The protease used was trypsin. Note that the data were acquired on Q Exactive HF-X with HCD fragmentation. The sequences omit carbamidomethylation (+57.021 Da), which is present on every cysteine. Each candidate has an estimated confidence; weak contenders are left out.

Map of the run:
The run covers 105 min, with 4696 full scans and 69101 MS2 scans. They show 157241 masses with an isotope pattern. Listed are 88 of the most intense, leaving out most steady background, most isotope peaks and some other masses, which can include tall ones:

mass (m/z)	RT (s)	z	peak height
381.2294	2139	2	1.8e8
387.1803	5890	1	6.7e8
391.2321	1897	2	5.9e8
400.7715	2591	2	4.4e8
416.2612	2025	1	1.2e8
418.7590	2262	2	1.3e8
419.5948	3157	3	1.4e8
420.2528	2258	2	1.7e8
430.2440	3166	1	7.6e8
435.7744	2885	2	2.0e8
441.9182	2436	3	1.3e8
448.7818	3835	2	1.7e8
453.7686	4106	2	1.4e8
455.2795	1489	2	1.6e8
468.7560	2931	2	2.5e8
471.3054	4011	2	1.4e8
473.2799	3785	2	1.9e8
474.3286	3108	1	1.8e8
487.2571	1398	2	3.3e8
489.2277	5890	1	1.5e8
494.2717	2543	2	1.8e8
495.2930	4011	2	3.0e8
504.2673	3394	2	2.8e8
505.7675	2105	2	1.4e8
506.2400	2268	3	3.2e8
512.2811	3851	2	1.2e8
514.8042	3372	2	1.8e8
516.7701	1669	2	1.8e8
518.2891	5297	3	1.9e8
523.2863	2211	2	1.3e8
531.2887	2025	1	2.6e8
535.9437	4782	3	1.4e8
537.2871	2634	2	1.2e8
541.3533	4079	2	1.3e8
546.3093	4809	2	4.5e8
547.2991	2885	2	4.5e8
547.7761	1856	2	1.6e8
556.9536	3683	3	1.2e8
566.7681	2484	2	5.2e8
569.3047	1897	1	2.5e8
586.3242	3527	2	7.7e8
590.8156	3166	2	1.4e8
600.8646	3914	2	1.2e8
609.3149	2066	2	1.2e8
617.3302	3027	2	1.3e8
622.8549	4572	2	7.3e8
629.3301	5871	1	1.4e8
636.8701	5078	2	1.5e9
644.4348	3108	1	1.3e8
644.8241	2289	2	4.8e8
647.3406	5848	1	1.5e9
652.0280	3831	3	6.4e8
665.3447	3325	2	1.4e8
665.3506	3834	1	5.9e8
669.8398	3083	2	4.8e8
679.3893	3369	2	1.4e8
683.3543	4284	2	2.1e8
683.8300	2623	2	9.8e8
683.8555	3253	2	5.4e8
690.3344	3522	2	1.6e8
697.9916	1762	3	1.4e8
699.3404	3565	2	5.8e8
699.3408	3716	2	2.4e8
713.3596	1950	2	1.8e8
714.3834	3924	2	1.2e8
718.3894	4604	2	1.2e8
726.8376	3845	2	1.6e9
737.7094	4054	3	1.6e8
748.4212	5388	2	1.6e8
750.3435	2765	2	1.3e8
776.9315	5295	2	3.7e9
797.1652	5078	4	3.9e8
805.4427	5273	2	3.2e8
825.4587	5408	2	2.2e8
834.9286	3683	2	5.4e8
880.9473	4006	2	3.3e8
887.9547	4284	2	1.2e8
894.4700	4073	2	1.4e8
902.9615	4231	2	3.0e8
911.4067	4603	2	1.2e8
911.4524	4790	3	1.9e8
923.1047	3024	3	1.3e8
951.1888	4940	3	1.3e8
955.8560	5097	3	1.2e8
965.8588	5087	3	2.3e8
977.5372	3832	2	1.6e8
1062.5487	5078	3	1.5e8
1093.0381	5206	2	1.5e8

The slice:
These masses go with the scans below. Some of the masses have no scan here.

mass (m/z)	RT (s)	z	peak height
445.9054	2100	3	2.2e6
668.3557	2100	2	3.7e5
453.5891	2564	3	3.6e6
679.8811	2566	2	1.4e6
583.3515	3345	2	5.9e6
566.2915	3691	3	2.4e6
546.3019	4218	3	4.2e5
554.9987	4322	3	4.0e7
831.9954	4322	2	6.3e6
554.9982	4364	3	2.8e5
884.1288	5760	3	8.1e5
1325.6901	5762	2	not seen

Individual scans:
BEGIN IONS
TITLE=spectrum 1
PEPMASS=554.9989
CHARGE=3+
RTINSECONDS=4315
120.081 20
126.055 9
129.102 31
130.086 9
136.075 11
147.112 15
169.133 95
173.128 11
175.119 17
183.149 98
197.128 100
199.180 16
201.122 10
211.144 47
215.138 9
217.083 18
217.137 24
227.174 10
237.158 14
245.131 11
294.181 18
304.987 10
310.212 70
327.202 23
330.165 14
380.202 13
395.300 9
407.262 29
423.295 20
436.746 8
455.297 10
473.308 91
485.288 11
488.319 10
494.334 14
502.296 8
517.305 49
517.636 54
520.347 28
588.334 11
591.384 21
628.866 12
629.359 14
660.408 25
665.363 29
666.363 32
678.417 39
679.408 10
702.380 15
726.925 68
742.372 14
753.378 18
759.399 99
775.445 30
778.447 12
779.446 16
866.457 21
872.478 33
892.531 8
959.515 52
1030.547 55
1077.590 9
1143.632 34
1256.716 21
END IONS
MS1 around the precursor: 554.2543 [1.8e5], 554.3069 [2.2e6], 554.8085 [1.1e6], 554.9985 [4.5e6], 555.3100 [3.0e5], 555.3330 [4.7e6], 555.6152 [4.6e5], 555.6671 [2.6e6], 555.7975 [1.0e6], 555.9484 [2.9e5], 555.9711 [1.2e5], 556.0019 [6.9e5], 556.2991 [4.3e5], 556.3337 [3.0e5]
Possible sequences:
* LPPVILASLGNDPTKK	0.99
Peak labels: 129.102 [y(1)-H2O] | 130.086 [y(1)-NH3] | 147.112 [y(1)] | 169.133 [internal PV-CO] | 173.128 [internal SL-CO] | 183.149 [a(2)] | 197.128 [internal PV] | 199.180 [internal IL-CO] | 201.122 [internal SL] | 211.144 [b(2)] | 227.174 [internal IL] | 237.158 [y(4)++] | 294.181 [internal PPV] | 310.212 [internal PVI] | 327.202 [internal PTK] | 380.202 [y(7)++] | 407.262 [b(4)] | 423.295 [internal PVIL] | 436.746 [y(8)++] | 455.297 [y(4)-H2O] | 473.308 [y(4)] | 494.334 [internal PVILA] | 517.305 [y(15)+++] | 517.636 [y(15)+++ 13C] | 520.347 [b(5)] | 588.334 [y(5)] | 591.384 [internal PPVILA] | 628.866 [y(12)++] | 702.380 [y(6)] | 726.925 [y(14)++] | 742.372 [y(7)-NH3] | 759.399 [y(7)] | 775.445 [y(15)++] | 872.478 [y(8)] | 959.515 [y(9)] | 1030.547 [y(10)] | 1143.632 [y(11)] | 1256.716 [y(12)]

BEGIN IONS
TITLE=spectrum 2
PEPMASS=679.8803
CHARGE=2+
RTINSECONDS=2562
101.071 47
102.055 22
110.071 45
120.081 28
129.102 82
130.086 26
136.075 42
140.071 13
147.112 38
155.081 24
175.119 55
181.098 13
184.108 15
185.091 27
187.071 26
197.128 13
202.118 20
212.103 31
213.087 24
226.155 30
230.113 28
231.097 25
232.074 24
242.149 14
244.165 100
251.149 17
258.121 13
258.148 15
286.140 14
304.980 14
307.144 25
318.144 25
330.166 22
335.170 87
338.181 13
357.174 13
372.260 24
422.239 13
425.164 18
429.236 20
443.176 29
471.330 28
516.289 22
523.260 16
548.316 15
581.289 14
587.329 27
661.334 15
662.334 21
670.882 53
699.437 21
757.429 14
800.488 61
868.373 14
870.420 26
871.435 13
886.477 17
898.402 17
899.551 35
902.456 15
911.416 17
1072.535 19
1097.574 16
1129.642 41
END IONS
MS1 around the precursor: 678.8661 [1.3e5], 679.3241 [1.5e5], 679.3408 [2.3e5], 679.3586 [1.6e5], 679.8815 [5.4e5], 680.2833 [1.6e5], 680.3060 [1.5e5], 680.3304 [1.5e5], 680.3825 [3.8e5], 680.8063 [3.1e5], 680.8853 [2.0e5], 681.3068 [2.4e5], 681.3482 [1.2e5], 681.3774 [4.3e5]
Possible sequences:
* QTTEVTLDVKPK	0.99
Peak labels: 101.071 [a(1)] | 102.055 [immonium E] | 129.102 [y(1)-H2O] | 130.086 [y(1)-NH3] | 147.112 [y(1)] | 202.118 [a(2)] | 212.103 [b(2)-H2O] | 213.087 [b(2)-NH3] | 226.155 [y(2)-H2O] | 230.113 [b(2)] | 244.165 [y(2)] | 330.166 [internal TEV] | 372.260 [y(3)] | 429.236 [internal VTLD] | 443.176 [b(4)-NH3] | 471.330 [y(4)] | 670.882 [parent-H2O++] | 699.437 [y(6)] | 800.488 [y(7)] | 870.420 [b(8)-H2O] | 899.551 [y(8)] | 1097.574 [b(10)-H2O] | 1129.642 [y(10)]

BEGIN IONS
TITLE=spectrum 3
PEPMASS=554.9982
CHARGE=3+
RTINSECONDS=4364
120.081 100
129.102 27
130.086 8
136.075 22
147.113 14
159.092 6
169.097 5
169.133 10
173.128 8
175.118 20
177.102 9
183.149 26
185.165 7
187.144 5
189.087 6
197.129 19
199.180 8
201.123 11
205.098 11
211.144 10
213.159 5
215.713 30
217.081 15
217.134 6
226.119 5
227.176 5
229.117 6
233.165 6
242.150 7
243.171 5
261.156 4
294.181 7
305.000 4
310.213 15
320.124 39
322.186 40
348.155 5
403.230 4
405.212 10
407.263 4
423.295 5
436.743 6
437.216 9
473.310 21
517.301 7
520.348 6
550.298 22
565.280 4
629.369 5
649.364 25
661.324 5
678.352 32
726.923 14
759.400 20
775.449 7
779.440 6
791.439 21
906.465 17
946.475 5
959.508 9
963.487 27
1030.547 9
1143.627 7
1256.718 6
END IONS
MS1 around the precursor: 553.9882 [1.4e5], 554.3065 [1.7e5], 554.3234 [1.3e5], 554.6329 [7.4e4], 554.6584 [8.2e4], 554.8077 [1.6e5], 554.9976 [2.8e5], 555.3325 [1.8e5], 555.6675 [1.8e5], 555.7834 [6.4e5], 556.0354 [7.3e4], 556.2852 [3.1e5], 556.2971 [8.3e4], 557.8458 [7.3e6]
Same precursor as scan 1. Shared peaks include that scan's y(8)++, y(9), y(10), y(11), y(12), y(14)++, y(15)++ and y(15)+++.
Possible sequences:
* LPPVILASLGNDPTKK	0.99
Peak labels: 129.102 [y(1)-H2O] | 130.086 [y(1)-NH3] | 147.113 [y(1)] | 183.149 [a(2)] | 211.144 [b(2)] | 407.263 [b(4)] | 436.743 [y(8)++] | 473.310 [y(4)] | 517.301 [y(15)+++] | 520.348 [b(5)] | 726.923 [y(14)++] | 759.400 [y(7)] | 775.449 [y(15)++] | 959.508 [y(9)] | 1030.547 [y(10)] | 1143.627 [y(11)] | 1256.718 [y(12)]
Likely also present: FGDLQLDFR (2+), giving 175.118 [y(1)] | 205.098 [b(2)] | 320.124 [b(3)] | 322.186 [y(2)] | 437.216 [y(3)] | 550.298 [y(4)] | 678.352 [y(5)] | 791.439 [y(6)] | 906.465 [y(7)] | 963.487 [y(8)]

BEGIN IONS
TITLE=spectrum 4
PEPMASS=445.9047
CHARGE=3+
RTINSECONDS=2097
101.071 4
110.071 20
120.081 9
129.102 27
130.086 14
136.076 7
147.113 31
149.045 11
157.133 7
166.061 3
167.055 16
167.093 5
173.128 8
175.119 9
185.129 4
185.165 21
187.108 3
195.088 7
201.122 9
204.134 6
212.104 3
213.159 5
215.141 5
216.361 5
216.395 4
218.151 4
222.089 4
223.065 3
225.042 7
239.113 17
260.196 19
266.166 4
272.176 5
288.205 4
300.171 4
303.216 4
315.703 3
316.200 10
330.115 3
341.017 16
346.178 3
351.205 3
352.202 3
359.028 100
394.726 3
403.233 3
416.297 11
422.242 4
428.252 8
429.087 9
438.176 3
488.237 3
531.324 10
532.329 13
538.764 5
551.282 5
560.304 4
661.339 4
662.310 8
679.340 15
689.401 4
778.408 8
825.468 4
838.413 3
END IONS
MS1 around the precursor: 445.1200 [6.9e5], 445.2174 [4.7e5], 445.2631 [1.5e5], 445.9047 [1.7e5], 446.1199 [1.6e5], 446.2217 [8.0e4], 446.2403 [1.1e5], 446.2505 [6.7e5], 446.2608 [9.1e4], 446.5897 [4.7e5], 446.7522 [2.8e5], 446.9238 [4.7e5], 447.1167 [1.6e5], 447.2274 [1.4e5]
Possible sequences:
* THLSLSHNADLK	0.90
Peak labels: 110.071 [immonium H] | 129.102 [y(1)-H2O] | 130.086 [y(1)-NH3] | 147.113 [y(1)] | 239.113 [b(2)] | 260.196 [y(2)] | 352.202 [b(3)] | 428.252 [y(4)-H2O] | 438.176 [internal HNAD] | 538.764 [b(10)++] | 560.304 [y(5)]

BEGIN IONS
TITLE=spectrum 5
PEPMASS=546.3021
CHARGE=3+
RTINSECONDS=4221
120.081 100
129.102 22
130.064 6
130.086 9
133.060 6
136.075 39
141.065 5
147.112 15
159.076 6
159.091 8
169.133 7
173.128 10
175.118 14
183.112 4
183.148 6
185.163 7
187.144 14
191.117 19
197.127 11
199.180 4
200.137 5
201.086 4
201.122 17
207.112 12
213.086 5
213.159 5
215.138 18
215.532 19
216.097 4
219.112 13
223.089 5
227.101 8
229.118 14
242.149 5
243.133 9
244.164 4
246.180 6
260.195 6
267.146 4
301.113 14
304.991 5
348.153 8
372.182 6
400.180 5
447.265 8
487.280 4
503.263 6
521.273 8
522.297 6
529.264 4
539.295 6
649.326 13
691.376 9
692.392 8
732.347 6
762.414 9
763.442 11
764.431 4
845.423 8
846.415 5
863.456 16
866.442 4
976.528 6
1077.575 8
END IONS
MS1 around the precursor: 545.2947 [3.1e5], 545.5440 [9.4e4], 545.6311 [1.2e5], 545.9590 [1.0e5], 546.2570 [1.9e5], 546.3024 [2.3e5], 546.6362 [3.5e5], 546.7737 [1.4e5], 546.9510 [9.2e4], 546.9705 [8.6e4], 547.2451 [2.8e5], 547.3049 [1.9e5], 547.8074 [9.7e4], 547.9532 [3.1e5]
Possible sequences:
* FAEIVTLTLSDGSKR	0.99
Peak labels: 120.081 [immonium F] | 175.118 [y(1)] | 191.117 [a(2)] | 219.112 [b(2)] | 348.153 [b(3)] | 447.265 [y(4)] | 539.295 [y(10)++] | 649.326 [y(6)] | 762.414 [y(7)] | 846.415 [y(8)-NH3] | 863.456 [y(8)] | 976.528 [y(9)] | 1077.575 [y(10)]

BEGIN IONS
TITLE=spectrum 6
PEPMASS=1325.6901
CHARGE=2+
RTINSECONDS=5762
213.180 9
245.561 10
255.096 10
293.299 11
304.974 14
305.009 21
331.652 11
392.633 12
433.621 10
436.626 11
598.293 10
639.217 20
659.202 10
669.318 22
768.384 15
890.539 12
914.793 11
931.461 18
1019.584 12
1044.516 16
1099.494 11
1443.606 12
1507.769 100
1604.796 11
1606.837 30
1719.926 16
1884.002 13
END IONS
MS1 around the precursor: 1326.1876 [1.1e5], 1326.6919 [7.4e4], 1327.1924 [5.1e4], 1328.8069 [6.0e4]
Possible sequences:
* NPGESLGLYLVPFEDEPLTGLYVK	0.90
Peak labels: 598.293 [b(6)] | 768.384 [b(8)] | 890.539 [y(8)] | 931.461 [b(9)] | 1019.584 [y(9)] | 1044.516 [b(10)] | 1507.769 [y(13)] | 1606.837 [y(14)] | 1719.926 [y(15)]

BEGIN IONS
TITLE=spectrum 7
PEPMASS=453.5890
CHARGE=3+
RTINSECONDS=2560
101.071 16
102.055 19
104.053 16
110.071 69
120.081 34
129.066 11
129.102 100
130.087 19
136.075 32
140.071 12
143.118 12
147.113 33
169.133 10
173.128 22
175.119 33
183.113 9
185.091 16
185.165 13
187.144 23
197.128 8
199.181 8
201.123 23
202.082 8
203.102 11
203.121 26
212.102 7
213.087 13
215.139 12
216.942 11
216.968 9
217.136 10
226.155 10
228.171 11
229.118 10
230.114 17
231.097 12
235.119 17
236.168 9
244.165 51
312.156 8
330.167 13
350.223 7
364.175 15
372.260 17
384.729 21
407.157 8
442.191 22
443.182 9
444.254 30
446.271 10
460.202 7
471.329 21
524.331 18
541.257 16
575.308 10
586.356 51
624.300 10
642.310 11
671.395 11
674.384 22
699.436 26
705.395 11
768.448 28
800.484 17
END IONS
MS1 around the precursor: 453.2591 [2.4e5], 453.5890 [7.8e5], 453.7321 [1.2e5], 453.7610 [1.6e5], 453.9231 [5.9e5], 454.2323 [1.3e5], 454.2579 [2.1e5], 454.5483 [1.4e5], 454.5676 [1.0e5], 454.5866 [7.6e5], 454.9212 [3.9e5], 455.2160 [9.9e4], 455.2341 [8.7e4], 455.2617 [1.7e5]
Same neutral mass as scan 2, in a different charge state and at about the same time. The peaks in common include that scan's b(2), y(1), y(2), y(3), y(4), y(6) and y(7).
Possible sequences:
* QTTEVTLDVKPK	0.99
Peak labels: 101.071 [a(1)] | 102.055 [immonium E] | 129.102 [y(1)-H2O] | 130.087 [y(1)-NH3] | 147.113 [y(1)] | 212.102 [b(2)-H2O] | 213.087 [b(2)-NH3] | 226.155 [y(2)-H2O] | 230.114 [b(2)] | 236.168 [y(4)++] | 244.165 [y(2)] | 312.156 [internal TEV-H2O] | 330.167 [internal TEV] | 350.223 [y(6)++] | 372.260 [y(3)] | 442.191 [b(4)-H2O] | 460.202 [b(4)] | 471.329 [y(4)] | 541.257 [b(5)-H2O] | 586.356 [y(5)] | 642.310 [b(6)-H2O] | 699.436 [y(6)] | 800.484 [y(7)]

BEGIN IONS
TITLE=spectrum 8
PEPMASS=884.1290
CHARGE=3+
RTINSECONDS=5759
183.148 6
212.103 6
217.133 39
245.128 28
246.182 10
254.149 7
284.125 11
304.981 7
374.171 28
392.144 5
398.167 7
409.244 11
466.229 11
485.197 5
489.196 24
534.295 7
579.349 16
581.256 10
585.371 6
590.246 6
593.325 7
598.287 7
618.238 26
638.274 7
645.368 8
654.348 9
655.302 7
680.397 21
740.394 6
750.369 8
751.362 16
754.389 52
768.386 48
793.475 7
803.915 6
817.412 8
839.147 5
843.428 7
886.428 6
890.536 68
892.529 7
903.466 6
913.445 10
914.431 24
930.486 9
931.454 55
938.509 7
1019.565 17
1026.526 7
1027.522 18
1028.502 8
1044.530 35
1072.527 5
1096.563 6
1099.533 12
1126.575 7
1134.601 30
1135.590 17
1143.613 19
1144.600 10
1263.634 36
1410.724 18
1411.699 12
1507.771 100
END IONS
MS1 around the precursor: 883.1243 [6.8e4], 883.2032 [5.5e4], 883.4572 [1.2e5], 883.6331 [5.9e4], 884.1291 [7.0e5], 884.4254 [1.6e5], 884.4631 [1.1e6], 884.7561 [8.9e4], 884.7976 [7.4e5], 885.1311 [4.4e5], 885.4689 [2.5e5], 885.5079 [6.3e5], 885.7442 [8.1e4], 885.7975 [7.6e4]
The same neutral mass as scan 6, at another charge and at about the same time. The peaks in common include scan 6's b(6), b(8), b(9), b(10), y(8), y(9) and y(13).
Possible sequences:
* NPGESLGLYLVPFEDEPLTGLYVK	0.99
Peak labels: 212.103 [b(2)] | 217.133 [internal PF-CO] | 245.128 [internal PF] | 246.182 [y(2)] | 284.125 [internal PGE] | 374.171 [internal PFE] | 392.144 [internal FED] | 398.167 [b(4)] | 409.244 [y(3)] | 485.197 [b(5)] | 489.196 [internal PFED] | 579.349 [y(5)] | 581.256 [b(6)-NH3] | 598.287 [b(6)] | 618.238 [internal PFEDE] | 638.274 [b(7)-NH3] | 655.302 [b(7)] | 680.397 [y(6)] | 740.394 [a(8)] | 750.369 [b(8)-H2O] | 751.362 [b(8)-NH3] | 754.389 [y(13)++] | 768.386 [b(8)] | 793.475 [y(7)] | 803.915 [y(14)++] | 890.536 [y(8)] | 913.445 [b(9)-H2O] | 914.431 [b(9)-NH3] | 931.454 [b(9)] | 1019.565 [y(9)] | 1026.526 [b(10)-H2O] | 1027.522 [b(10)-NH3] | 1044.530 [b(10)] | 1126.575 [b(11)-NH3] | 1134.601 [y(10)] | 1143.613 [b(11)] | 1263.634 [y(11)] | 1410.724 [y(12)] | 1507.771 [y(13)]

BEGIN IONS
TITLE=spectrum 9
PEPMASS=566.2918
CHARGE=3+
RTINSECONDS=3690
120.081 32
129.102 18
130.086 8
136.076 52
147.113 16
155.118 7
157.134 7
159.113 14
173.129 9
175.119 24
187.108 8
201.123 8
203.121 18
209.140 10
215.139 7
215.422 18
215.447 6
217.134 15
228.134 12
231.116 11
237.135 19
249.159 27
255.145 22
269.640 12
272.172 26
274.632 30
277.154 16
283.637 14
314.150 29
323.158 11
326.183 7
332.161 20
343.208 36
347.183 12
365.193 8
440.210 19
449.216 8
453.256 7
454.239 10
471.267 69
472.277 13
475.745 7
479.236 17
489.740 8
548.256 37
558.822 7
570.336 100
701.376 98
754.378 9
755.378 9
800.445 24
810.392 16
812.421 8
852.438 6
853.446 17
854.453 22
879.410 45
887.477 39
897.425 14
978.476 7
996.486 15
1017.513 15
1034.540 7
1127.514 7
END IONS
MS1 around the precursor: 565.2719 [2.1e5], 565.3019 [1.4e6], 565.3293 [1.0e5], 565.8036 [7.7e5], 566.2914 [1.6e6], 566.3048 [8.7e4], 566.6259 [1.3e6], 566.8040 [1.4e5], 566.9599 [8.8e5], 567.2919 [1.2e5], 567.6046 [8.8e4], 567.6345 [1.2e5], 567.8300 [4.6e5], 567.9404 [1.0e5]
Possible sequences:
* HVQNSPFSVMVQAPR	0.99
Peak labels: 120.081 [immonium F] | 159.113 [internal SV-CO] | 175.119 [y(1)] | 187.108 [internal SV] | 209.140 [a(2)] | 228.134 [internal VQ] | 231.116 [b(4)-H2O++] | 237.135 [b(2)] | 255.145 [y(2)-NH3] | 272.172 [y(2)] | 274.632 [b(5)-H2O++] | 283.637 [b(5)++] | 323.158 [b(6)-H2O++] | 326.183 [y(3)-NH3] | 332.161 [b(6)++] | 343.208 [y(3)] | 347.183 [b(3)-H2O] | 365.193 [b(3)] | 440.210 [b(8)-H2O++] | 449.216 [b(8)++] | 453.256 [y(4)-H2O] | 454.239 [y(4)-NH3] | 471.267 [y(4)] | 479.236 [b(4)] | 489.740 [b(9)-H2O++] | 548.256 [b(5)-H2O] | 570.336 [y(5)] | 701.376 [y(6)] | 800.445 [y(7)] | 810.392 [b(7)] | 879.410 [b(8)-H2O] | 887.477 [y(8)] | 897.425 [b(8)] | 978.476 [b(9)-H2O] | 996.486 [b(9)] | 1017.513 [y(9)-NH3] | 1034.540 [y(9)]

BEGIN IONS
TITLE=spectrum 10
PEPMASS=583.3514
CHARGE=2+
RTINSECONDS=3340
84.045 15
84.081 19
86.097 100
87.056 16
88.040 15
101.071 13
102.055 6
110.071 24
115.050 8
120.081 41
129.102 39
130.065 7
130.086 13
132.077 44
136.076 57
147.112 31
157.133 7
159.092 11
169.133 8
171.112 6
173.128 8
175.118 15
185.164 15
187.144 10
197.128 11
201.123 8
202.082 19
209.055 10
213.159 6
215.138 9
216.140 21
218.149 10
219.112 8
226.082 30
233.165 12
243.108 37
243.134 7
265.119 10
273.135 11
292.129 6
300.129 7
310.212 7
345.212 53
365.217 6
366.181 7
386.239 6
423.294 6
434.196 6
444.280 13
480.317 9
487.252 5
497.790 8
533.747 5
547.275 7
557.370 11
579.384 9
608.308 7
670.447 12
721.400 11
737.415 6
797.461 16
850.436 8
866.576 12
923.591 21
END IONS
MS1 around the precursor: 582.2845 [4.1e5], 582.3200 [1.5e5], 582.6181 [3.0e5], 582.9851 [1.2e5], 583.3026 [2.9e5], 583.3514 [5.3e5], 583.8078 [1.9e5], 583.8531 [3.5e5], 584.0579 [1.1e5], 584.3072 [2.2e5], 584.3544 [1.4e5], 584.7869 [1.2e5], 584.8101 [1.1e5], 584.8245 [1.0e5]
Possible sequences:
* NQGPVIIVPTK	0.99
Peak labels: 84.045 [immonium Q-NH3] | 84.081 [immonium K-NH3] | 86.097 [immonium L/I] | 87.056 [a(1)] | 101.071 [immonium Q] | 129.102 [y(1)-H2O] | 130.086 [y(1)-NH3] | 147.112 [y(1)] | 226.082 [b(2)-NH3] | 243.108 [b(2)] | 300.129 [b(3)] | 310.212 [internal PVI] | 345.212 [y(3)] | 423.294 [internal PVII] | 444.280 [y(4)] | 557.370 [y(5)] | 670.447 [y(6)] | 866.576 [y(8)] | 923.591 [y(9)]

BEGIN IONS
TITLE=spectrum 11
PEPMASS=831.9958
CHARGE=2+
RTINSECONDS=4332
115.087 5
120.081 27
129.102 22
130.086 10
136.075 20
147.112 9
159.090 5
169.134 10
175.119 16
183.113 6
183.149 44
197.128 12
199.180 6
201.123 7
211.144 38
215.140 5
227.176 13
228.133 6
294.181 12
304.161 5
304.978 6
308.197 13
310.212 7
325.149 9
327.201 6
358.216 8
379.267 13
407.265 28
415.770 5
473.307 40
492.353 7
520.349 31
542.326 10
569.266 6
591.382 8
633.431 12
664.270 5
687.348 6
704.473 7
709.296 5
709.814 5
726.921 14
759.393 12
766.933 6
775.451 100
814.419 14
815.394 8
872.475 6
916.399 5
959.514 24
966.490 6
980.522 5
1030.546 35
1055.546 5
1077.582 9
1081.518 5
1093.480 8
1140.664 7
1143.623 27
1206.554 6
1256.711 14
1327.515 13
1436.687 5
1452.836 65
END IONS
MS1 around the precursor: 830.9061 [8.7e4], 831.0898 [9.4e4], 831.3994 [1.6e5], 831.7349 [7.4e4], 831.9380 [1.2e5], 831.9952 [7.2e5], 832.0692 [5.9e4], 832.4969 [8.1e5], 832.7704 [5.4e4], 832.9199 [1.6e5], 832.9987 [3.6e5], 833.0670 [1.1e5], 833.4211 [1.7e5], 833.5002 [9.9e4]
The same neutral mass as scan 1, in a different charge state and at about the same time. Shared peaks include that scan's y(7), y(8), y(9), y(10), y(11), y(12), y(14)++ and y(15)++.
Possible sequences:
* LPPVILASLGNDPTKK	0.99
Peak labels: 129.102 [y(1)-H2O] | 130.086 [y(1)-NH3] | 147.112 [y(1)] | 169.134 [internal PV-CO] | 183.113 [internal SL-H2O] | 183.149 [a(2)] | 197.128 [internal PV] | 199.180 [internal IL-CO] | 201.123 [internal SL] | 211.144 [b(2)] | 227.176 [internal IL] | 294.181 [internal PPV] | 308.197 [b(3)] | 310.212 [internal PVI] | 327.201 [internal PTK] | 379.267 [a(4)] | 407.265 [b(4)] | 473.307 [y(4)] | 492.353 [a(5)] | 520.349 [b(5)] | 591.382 [internal PPVILA] | 633.431 [b(6)] | 704.473 [b(7)] | 726.921 [y(14)++] | 759.393 [y(7)] | 766.933 [y(15)-NH3++] | 775.451 [y(15)++] | 872.475 [y(8)] | 959.514 [y(9)] | 1030.546 [y(10)] | 1143.623 [y(11)] | 1256.711 [y(12)] | 1452.836 [y(14)]

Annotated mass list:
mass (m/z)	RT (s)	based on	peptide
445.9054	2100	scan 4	THLSLSHNADLK
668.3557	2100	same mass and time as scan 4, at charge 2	THLSLSHNADLK
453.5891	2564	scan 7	QTTEVTLDVKPK
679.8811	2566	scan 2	QTTEVTLDVKPK
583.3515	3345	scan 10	NQGPVIIVPTK
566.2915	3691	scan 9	HVQNSPFSVMVQAPR
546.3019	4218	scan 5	FAEIVTLTLSDGSKR
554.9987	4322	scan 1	LPPVILASLGNDPTKK
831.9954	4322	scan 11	LPPVILASLGNDPTKK
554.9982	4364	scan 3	LPPVILASLGNDPTKK
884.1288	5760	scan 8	NPGESLGLYLVPFEDEPLTGLYVK
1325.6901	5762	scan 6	NPGESLGLYLVPFEDEPLTGLYVK